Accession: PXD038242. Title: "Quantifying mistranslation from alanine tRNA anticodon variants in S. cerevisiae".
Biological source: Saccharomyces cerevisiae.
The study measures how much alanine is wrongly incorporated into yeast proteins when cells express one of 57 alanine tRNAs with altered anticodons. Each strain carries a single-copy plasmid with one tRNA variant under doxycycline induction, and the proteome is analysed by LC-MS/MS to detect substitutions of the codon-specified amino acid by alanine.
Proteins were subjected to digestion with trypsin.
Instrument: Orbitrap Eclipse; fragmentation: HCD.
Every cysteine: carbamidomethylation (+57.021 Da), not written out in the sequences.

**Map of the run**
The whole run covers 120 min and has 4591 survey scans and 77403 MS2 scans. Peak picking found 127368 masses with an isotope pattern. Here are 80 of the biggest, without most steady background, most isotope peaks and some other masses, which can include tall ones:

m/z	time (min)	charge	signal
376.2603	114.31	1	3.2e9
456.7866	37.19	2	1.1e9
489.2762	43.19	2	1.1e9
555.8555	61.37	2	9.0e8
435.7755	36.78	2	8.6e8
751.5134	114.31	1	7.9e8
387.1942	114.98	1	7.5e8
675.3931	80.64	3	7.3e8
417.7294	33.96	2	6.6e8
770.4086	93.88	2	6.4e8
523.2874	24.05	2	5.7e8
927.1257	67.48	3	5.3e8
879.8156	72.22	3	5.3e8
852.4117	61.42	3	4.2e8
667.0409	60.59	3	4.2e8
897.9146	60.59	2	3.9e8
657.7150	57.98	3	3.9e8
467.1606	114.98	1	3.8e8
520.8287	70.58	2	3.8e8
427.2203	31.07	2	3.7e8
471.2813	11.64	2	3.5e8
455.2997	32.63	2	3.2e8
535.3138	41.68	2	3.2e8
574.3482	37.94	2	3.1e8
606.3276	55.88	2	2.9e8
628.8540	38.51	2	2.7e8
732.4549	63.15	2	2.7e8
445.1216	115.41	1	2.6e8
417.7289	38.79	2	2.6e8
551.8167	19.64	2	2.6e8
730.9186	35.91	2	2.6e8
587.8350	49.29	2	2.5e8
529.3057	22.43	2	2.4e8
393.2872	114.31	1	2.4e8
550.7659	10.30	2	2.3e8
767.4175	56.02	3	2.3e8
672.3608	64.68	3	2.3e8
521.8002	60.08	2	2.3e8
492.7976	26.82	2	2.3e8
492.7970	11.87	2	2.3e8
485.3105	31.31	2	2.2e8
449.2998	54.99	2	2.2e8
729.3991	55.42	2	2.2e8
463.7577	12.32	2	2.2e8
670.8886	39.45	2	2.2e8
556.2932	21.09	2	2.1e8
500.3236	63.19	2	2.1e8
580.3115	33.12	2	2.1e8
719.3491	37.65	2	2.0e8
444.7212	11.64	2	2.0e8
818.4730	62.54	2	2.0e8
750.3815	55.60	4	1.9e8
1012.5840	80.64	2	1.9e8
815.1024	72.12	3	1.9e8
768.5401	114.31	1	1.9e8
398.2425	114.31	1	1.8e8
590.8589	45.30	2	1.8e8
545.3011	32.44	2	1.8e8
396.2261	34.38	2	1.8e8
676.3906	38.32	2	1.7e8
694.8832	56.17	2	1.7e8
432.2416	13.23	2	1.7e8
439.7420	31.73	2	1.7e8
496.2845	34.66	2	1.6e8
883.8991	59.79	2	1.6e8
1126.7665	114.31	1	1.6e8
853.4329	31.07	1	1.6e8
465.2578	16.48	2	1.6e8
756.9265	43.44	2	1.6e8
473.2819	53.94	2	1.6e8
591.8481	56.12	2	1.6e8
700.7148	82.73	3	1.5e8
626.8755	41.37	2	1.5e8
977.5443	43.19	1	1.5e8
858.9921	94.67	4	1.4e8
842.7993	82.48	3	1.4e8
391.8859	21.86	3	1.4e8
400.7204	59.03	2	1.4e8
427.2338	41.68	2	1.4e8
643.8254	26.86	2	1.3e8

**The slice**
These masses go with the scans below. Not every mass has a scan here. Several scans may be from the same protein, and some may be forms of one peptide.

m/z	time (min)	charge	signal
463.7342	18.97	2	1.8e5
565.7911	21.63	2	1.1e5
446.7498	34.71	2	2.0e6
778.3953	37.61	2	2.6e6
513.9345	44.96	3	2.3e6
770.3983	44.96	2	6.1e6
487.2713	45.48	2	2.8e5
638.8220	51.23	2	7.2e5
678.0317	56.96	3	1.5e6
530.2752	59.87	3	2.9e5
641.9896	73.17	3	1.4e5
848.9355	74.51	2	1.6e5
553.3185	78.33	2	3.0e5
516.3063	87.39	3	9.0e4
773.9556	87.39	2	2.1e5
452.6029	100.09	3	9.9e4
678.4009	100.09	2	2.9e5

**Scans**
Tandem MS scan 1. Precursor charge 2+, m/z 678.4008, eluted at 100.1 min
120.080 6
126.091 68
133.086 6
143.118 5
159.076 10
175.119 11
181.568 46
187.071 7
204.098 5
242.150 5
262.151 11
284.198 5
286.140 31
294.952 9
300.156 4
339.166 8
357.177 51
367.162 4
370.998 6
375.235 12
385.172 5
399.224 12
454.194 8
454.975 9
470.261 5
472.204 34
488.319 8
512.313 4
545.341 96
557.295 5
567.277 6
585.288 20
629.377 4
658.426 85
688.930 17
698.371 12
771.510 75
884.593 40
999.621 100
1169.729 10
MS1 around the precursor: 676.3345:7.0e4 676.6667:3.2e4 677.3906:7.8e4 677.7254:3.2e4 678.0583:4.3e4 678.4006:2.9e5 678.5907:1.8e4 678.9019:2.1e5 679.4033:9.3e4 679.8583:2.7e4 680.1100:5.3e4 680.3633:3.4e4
Fragment assignments: 999.621 (y(9)), 545.341 (y(5)), 658.426 (y(6)), 771.510 (y(7)), 126.091 (immonium K(ac)-NH3), 357.177 (b(3)), 884.593 (y(8)), 472.204 (b(4)), 286.140 (int(K(ac)D)), 585.288 (b(5)), 375.235 (y(3)), 399.224 (int(K(ac)DL)), 698.371 (b(6)), 175.119 (y(1)), 262.151 (y(2)), 1169.729 (y(10)), 159.076 (a(2)), 454.194 (b(4)-H2O), 488.319 (y(4)), 339.166 (b(3)-H2O), 187.071 (b(2)), 567.277 (b(5)-H2O), 143.118 (immonium K(ac)), 284.198 (int(LIG)), 470.261 (int(AK(ac)DL)), 242.150 (int(AK(ac))), 557.295 (a(5))
Top hit: DAK(ac)DLLIGLLSR
Conf.: 0.99
From: Serine/threonine-protein kinase YPK1 (YPK1, P12688)

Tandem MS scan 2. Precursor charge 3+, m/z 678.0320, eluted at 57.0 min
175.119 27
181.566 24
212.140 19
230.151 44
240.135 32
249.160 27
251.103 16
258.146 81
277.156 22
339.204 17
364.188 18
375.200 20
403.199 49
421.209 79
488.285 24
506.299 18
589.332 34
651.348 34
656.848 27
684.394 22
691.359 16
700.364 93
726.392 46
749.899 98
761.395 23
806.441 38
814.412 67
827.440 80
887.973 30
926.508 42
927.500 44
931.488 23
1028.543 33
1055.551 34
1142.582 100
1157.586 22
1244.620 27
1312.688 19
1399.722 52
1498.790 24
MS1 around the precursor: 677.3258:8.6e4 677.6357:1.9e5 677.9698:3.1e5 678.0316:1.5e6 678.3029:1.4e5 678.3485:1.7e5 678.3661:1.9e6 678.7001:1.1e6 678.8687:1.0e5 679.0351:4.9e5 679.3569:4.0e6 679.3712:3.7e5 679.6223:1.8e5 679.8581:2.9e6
Fragment assignments: 1142.582 (y(10)), 749.899 (y(13)²⁺), 700.364 (y(12)²⁺), 258.146 (b(2)), 827.440 (y(7)), 421.209 (b(3)), 1399.722 (y(12)), 403.199 (b(3)-H2O), 726.392 (y(6)), 230.151 (a(2)), 926.508 (y(8)), 806.441 (y(14)²⁺), 1055.551 (y(9)), 589.332 (y(5)), 240.135 (b(2)-H2O), 887.973 (y(15)²⁺), 249.160 (int(YI-CO)), 656.848 (y(11)²⁺), 175.119 (y(1)), 488.285 (y(4)), 1498.790 (y(13)), 931.488 (y(16)²⁺), 277.156 (int(YI)), 375.200 (y(3)), 1312.688 (y(11)), 364.188 (int(SYI)), 691.359 (y(12)-H2O²⁺), 251.103 (int(SY))
Top hit: K(ac)SYIVSK(ac)SEVTHTLAER
Conf.: 0.90
From: Serine/threonine-protein kinase YPK1 (YPK1, P12688)

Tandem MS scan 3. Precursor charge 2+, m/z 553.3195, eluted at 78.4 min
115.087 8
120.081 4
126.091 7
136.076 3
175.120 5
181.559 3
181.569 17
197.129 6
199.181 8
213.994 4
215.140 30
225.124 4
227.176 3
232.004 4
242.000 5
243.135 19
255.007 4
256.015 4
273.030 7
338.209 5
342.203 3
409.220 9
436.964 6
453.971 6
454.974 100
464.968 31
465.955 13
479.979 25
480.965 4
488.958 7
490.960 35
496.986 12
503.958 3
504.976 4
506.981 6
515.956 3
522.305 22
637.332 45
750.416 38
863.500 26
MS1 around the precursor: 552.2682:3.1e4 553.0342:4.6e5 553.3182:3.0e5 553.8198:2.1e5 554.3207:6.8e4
Fragment assignments: 637.332 (y(5)), 750.416 (y(6)), 215.140 (a(2)), 863.500 (y(7)), 522.305 (y(4)), 243.135 (b(2)), 409.220 (y(3)), 338.209 (b(3)-H2O), 175.120 (y(1)), 225.124 (b(2)-H2O), 120.081 (immonium F), 342.203 (int(LLD))
Top hit: ELLLDISFR
Conf.: 0.99
From: U3 small nucleolar RNA-associated protein 8 (UTP8, P53276)

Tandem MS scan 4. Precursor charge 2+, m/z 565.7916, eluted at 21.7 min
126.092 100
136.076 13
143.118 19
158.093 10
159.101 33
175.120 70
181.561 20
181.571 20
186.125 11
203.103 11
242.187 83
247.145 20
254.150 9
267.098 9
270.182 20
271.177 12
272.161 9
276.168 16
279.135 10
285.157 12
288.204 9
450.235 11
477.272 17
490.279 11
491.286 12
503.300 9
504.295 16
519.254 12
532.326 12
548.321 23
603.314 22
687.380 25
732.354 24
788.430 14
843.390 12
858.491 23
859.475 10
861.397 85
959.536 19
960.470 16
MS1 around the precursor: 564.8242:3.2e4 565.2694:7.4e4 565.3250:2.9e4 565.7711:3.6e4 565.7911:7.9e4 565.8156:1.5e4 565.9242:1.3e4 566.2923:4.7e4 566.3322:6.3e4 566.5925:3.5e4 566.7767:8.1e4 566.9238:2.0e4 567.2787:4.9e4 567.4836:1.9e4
Fragment assignments: 126.092 (immonium K(ac)-NH3), 861.397 (y(7)), 242.187 (a(2)), 175.120 (y(1)), 732.354 (y(6)), 603.314 (y(5)), 270.182 (b(2)), 143.118 (a(1)), 960.470 (y(8)), 843.390 (y(7)-H2O), 158.093 (y(1)-NH3)
Top hit: K(ac)VEEAEIDR
Conf.: 0.99
From: U1 small nuclear ribonucleoprotein A (MUD1, P32605)

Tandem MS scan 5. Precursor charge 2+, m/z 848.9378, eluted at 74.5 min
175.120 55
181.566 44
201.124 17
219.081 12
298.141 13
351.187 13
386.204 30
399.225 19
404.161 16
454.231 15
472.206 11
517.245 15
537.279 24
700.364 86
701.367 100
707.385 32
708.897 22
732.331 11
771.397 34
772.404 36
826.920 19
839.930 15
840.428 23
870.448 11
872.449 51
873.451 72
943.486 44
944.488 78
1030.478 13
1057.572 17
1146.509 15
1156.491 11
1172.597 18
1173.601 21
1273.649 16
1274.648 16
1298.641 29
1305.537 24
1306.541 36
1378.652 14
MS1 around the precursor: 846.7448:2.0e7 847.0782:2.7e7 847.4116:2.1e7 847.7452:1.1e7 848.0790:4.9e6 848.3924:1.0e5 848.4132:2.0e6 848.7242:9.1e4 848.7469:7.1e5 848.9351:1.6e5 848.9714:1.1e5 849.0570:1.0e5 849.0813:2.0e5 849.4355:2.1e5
Fragment assignments: no assignments
Top hit: none found

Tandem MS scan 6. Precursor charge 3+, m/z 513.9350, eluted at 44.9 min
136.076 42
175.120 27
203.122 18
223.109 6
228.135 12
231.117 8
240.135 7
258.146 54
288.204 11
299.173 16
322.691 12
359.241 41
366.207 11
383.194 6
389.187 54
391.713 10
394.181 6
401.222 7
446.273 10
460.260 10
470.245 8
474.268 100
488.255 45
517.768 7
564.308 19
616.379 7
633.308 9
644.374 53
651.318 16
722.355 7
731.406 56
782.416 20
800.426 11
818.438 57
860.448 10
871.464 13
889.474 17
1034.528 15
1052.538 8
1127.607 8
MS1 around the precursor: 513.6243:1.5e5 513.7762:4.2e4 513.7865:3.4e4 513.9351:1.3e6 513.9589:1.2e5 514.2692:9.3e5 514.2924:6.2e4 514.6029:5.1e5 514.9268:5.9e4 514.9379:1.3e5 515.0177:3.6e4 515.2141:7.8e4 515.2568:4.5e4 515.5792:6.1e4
Fragment assignments: 474.268 (y(4)), 818.438 (y(7)), 731.406 (y(6)), 258.146 (b(2)), 389.187 (b(3)), 644.374 (y(5)), 488.255 (b(4)), 136.076 (immonium Y), 359.241 (y(3)), 175.120 (y(1)), 203.122 (int(MV-CO)), 889.474 (y(8)), 651.318 (b(5)), 1034.528 (y(9)-H2O), 871.464 (y(8)-H2O), 322.691 (y(5)²⁺), 288.204 (y(2)), 800.426 (y(7)-H2O), 366.207 (y(6)²⁺), 460.260 (a(4)), 633.308 (b(5)-H2O), 231.117 (int(MV)), 1052.538 (y(9)), 470.245 (b(4)-H2O), 240.135 (b(2)-H2O), 517.768 (y(9)-H2O²⁺), 722.355 (b(6)), 401.222 (int(K(ac)MV)), 394.181 (int(MVY))
Top hit: SK(ac)MVYASSK(ac)DALR
Conf.: 0.85
From: Cofilin (COF1, Q03048)

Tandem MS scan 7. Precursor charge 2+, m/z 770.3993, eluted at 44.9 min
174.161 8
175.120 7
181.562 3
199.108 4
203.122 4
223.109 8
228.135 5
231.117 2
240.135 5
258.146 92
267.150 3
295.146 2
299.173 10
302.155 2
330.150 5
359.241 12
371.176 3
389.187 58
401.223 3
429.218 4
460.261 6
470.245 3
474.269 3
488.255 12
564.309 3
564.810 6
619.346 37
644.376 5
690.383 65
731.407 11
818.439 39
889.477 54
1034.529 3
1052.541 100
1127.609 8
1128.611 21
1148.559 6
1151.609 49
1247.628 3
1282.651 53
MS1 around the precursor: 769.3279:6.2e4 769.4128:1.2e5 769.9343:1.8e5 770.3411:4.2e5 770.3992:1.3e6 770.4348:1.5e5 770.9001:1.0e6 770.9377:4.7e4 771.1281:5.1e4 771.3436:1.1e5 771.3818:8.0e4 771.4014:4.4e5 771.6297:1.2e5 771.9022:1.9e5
The same neutral mass as scan 6, in a different charge state and at about the same time. Shared peaks include scan 6's y(1), y(3), y(4), y(5), y(6), y(7), y(8) and y(9).
Fragment assignments: 1052.541 (y(9)), 258.146 (b(2)), 389.187 (b(3)), 889.477 (y(8)), 1282.651 (y(11)), 1151.609 (y(10)), 818.439 (y(7)), 488.255 (b(4)), 359.241 (y(3)), 731.407 (y(6)), 175.120 (y(1)), 460.261 (a(4)), 240.135 (b(2)-H2O), 644.376 (y(5)), 203.122 (int(MV-CO)), 470.245 (b(4)-H2O), 474.269 (y(4)), 1034.529 (y(9)-H2O), 401.223 (int(K(ac)MV)), 371.176 (b(3)-H2O), 302.155 (int(K(ac)M)), 231.117 (int(MV))
Top hit: SK(ac)MVYASSK(ac)DALR
Conf.: 0.90
From: Cofilin (COF1, Q03048)

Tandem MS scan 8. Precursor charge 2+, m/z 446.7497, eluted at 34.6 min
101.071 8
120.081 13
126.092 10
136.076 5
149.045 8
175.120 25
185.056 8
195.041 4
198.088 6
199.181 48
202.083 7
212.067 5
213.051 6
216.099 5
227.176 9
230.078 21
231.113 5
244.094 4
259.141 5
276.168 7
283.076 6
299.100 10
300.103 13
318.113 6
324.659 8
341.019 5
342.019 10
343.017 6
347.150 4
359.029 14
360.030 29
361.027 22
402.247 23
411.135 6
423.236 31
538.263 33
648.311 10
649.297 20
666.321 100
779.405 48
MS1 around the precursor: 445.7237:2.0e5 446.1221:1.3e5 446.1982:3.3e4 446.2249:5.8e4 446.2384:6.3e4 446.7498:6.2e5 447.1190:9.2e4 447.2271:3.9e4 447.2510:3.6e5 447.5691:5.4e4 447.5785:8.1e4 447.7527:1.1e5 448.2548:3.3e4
Fragment assignments: 666.321 (y(5)), 199.181 (a(2)), 779.405 (y(6)), 538.263 (y(4)), 423.236 (y(3)), 175.120 (y(1)), 649.297 (y(5)-NH3), 120.081 (immonium F), 648.311 (y(5)-H2O), 227.176 (b(2)), 101.071 (immonium Q), 324.659 (y(5)-H2O²⁺), 276.168 (y(2)), 216.099 (int(QD-CO)), 259.141 (y(2)-NH3), 244.094 (int(QD))
Top hit: ILQDFTR
Conf.: 0.99
From: U3 small nucleolar RNA-associated protein 8 (UTP8, P53276)

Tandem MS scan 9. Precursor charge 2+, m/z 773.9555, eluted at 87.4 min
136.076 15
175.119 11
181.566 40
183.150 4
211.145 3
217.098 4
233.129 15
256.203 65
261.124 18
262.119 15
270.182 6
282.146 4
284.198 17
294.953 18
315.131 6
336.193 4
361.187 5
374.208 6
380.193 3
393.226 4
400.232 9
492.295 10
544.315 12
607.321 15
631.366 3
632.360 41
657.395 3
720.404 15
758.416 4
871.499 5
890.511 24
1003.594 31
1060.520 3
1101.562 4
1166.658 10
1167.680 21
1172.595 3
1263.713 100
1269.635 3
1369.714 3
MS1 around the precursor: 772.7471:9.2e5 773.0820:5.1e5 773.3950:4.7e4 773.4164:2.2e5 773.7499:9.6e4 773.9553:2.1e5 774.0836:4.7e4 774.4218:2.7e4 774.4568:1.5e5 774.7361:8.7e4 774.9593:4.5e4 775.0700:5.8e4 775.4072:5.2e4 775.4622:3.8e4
Fragment assignments: 1263.713 (y(10)), 256.203 (a(2)), 632.360 (y(10)²⁺), 1003.594 (y(8)), 890.511 (y(7)), 261.124 (int(PY)), 284.198 (b(2)), 720.404 (y(6)), 233.129 (int(PY-CO)), 136.076 (immonium Y), 607.321 (y(5)), 544.315 (b(4)), 175.119 (y(1)), 492.295 (y(4)), 1166.658 (y(9)), 374.208 (int(LPY)), 393.226 (y(3)), 183.150 (int(LP-CO)), 211.145 (int(LP)), 657.395 (b(5))
Top hit: K(ac)LPYLK(ac)IDVFAR
Conf.: 0.90
From: Serine/threonine-protein kinase YPK1 (YPK1, P12688)

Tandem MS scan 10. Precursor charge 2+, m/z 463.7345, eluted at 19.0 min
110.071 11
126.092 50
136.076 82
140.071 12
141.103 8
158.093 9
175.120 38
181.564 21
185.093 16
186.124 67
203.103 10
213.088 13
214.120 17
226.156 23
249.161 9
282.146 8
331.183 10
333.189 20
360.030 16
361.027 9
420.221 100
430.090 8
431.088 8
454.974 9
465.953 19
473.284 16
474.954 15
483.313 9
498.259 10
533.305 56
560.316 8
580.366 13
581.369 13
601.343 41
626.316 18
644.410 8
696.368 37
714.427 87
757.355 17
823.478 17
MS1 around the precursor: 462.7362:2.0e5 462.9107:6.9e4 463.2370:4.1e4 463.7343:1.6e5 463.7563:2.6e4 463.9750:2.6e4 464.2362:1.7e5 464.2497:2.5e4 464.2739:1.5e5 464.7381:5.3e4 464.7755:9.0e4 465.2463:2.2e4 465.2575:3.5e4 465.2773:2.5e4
Fragment assignments: 420.221 (y(4)), 136.076 (immonium Y), 533.305 (y(5)), 175.120 (y(1)), 696.368 (y(6)), 333.189 (y(3)), 213.088 (b(2)-H2O), 203.103 (a(2)), 158.093 (y(1)-NH3)
Top hit: ETYLSGTR
Conf.: 0.99
From: Pre-mRNA-splicing factor 6 (PRP6, P19735)

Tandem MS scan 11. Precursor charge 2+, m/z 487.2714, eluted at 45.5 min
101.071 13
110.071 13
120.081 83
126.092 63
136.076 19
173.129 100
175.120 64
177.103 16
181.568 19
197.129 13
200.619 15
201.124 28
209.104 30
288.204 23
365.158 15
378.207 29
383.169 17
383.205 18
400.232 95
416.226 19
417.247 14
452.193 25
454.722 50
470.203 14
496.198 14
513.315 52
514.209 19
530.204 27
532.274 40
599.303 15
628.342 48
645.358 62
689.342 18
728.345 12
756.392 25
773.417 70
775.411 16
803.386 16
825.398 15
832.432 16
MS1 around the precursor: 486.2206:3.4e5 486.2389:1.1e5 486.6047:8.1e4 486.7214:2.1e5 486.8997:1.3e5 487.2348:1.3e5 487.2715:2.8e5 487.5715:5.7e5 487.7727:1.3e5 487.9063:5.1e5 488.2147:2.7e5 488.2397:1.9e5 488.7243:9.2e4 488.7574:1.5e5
Fragment assignments: 173.129 (a(2)), 773.417 (y(6)), 175.120 (y(1)), 645.358 (y(5)), 532.274 (y(4)), 378.207 (y(6)-H2O²⁺), 201.124 (b(2)), 756.392 (y(6)-NH3), 288.204 (y(2)), 417.247 (y(3)), 101.071 (immonium Q)
Top hit: SLQLDELR
Conf.: 0.98
From: Pre-mRNA-splicing factor 6 (PRP6, P19735)

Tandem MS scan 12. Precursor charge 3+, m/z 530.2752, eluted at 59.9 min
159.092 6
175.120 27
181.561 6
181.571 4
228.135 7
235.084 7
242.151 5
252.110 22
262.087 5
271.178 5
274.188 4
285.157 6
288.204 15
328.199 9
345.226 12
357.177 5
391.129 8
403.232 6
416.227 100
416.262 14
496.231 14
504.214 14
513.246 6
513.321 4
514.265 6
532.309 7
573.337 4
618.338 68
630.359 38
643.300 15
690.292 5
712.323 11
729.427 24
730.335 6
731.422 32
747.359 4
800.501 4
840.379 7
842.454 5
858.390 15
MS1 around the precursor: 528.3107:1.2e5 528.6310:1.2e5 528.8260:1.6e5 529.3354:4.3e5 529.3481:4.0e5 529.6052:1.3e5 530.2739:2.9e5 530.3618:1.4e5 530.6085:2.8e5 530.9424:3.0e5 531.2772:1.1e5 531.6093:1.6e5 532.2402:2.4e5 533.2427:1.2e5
Fragment assignments: 618.338 (y(4)), 731.422 (y(5)), 175.120 (y(1)), 252.110 (b(2)), 858.390 (b(7)), 643.300 (b(5)), 496.231 (b(4)), 345.226 (y(2)), 712.323 (b(6)-H2O), 328.199 (y(2)-NH3), 235.084 (b(2)-NH3), 840.379 (b(7)-H2O), 730.335 (b(6)), 159.092 (immonium W), 842.454 (y(6)-NH3), 242.151 (int(QL))
Top hit: NHPFFSQLSWK(ac)R
Conf.: 0.99
From: Serine/threonine-protein kinase YPK1 (YPK1, P12688)

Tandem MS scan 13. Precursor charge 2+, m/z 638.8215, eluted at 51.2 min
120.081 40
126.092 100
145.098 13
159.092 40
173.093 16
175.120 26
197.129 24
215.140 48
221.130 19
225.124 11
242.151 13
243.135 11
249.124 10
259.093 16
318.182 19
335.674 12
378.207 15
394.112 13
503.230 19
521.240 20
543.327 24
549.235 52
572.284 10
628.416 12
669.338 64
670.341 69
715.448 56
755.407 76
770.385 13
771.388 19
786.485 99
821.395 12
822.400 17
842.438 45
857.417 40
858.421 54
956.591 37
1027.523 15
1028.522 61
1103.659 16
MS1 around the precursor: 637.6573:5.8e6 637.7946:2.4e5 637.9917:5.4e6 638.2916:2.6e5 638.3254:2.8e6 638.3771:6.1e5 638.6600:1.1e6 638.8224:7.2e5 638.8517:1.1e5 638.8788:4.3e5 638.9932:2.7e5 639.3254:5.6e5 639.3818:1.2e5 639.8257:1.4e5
Fragment assignments: 755.407 (y(7)), 1028.522 (y(9)), 842.438 (y(8)), 159.092 (immonium W), 120.081 (immonium F), 175.120 (y(1)), 543.327 (y(5)), 221.130 (a(2)), 378.207 (y(7)²⁺), 249.124 (b(2))
Top hit: FTWSPDTAPVR
Conf.: 0.99
From: Cofilin (COF1, Q03048)

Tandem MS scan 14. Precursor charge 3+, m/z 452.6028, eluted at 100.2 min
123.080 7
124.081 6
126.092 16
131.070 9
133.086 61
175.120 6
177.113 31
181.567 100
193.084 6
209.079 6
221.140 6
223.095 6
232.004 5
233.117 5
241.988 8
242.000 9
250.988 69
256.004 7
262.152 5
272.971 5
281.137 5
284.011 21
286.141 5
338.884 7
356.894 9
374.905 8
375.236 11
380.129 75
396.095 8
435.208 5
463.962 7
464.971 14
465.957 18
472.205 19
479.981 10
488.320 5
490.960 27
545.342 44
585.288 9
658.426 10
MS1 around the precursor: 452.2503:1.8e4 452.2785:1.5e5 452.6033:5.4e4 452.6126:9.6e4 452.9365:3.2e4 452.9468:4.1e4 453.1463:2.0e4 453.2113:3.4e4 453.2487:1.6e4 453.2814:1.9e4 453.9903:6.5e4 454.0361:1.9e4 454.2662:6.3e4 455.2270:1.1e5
Same neutral mass as scan 1, in a different charge state and at about the same time. Shared peaks include scan 1's b(4), b(5), y(1), y(2), y(3), y(4), y(5) and y(6).
Fragment assignments: 545.342 (y(5)), 472.205 (b(4)), 126.092 (immonium K(ac)-NH3), 375.236 (y(3)), 658.426 (y(6)), 585.288 (b(5)), 175.120 (y(1)), 262.152 (y(2)), 488.320 (y(4))
Top hit: DAK(ac)DLLIGLLSR
Conf.: 0.95
From: Serine/threonine-protein kinase YPK1 (YPK1, P12688)

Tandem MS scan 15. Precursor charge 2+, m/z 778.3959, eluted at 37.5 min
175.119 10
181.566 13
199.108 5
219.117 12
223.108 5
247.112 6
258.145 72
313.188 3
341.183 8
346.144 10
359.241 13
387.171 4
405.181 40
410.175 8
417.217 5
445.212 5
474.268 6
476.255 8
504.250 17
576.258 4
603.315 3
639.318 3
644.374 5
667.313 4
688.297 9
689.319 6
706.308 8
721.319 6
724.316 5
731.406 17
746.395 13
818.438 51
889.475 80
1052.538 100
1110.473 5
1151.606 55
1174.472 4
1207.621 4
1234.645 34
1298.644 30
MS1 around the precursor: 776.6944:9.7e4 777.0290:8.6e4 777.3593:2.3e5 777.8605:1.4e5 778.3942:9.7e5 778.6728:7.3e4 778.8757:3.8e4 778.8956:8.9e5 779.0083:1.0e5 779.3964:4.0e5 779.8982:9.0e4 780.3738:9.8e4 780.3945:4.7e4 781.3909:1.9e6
Against scan 7, the neutral mass is about 15.99 Da heavier. Recurring here: that scan's y(3), y(4), y(5), y(6), y(7), y(8), y(9) and y(10). Shifted by that mass: that scan's b(3) to 405.181, b(4) to 504.250, y(11) to 1298.644.
Fragment assignments: 1052.538 (y(9)), 889.475 (y(8)), 258.145 (b(2)), 1151.606 (y(10)), 818.438 (y(7)), 405.181 (b(3)), 1234.645 (y(11)-CH4SO), 1298.644 (y(11)), 731.406 (y(6)), 504.250 (b(4)), 359.241 (y(3)), 746.395 (parent-CH4SO²⁺), 219.117 (int(M(ox)V-CO)), 175.119 (y(1)), 341.183 (b(3)-CH4SO), 410.175 (int(M(ox)VY)), 476.255 (a(4)), 474.268 (y(4)), 721.319 (b(6)-NH3), 247.112 (int(M(ox)V)), 644.374 (y(5)), 417.217 (int(K(ac)M(ox)V)), 387.171 (b(3)-H2O), 667.313 (b(5)), 639.318 (a(5)), 603.315 (b(5)-CH4SO)
Top hit: SK(ac)M(ox)VYASSK(ac)DALR
Conf.: 0.90
From: Cofilin (COF1, Q03048)

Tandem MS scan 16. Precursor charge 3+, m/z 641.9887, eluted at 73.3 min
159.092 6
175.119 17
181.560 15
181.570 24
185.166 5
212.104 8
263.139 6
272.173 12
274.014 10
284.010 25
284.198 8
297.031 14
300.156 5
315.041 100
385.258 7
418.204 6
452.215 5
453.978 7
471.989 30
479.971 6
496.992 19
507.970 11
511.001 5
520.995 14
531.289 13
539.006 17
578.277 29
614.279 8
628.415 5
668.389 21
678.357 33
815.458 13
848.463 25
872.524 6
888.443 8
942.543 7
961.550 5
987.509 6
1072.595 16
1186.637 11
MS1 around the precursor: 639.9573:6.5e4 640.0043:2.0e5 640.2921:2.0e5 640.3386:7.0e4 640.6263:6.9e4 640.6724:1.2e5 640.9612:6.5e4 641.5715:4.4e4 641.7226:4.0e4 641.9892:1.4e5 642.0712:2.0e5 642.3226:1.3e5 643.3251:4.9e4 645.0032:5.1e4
Fragment assignments: 678.357 (y(5)), 848.463 (y(6)), 175.119 (y(1)), 531.289 (y(4)), 418.204 (y(3)), 961.550 (y(7))
Top hit: YQDLNEEAIK(ac)FLNER
Conf.: 0.90
From: Pre-mRNA-splicing factor 6 (PRP6, P19735)

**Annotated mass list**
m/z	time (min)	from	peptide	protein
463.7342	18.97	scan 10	ETYLSGTR	PRP6
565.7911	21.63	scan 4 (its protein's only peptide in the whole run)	K(ac)VEEAEIDR	MUD1 (rests on one peptide)
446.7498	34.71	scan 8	ILQDFTR	UTP8
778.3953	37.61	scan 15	SK(ac)M(ox)VYASSK(ac)DALR	COF1
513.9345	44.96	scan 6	SK(ac)MVYASSK(ac)DALR	COF1
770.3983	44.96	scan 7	SK(ac)MVYASSK(ac)DALR	COF1
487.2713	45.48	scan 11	SLQLDELR	PRP6
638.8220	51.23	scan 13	FTWSPDTAPVR	COF1
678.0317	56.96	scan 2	K(ac)SYIVSK(ac)SEVTHTLAER	YPK1
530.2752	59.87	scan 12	NHPFFSQLSWK(ac)R	YPK1
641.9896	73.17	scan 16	YQDLNEEAIK(ac)FLNER	PRP6
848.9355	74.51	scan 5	unassigned	-
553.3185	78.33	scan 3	ELLLDISFR	UTP8
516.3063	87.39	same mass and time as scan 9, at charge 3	K(ac)LPYLK(ac)IDVFAR	YPK1
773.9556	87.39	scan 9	K(ac)LPYLK(ac)IDVFAR	YPK1
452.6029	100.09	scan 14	DAK(ac)DLLIGLLSR	YPK1
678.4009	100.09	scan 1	DAK(ac)DLLIGLLSR	YPK1

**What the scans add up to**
- Scans 1, 2, 9, 12 and 14: 4 peptides of Serine/threonine-protein kinase YPK1 (YPK1, P12688). These scans cover residues 246-257, 380-396, 571-582 and 598-609 of its 680 residues.
- Scans 3 and 8: 2 peptides of U3 small nucleolar RNA-associated protein 8 (UTP8, P53276). These scans cover residues 577-592 of its 713 residues.
- Scans 6, 7, 13 and 15: 2 peptides of Cofilin (COF1, Q03048). These scans cover residues 86-109 of its 143 residues.
- Scans 10, 11 and 16: 3 peptides of Pre-mRNA-splicing factor 6 (PRP6, P19735). These scans cover residues 607-614, 645-659 and 689-696 of its 899 residues.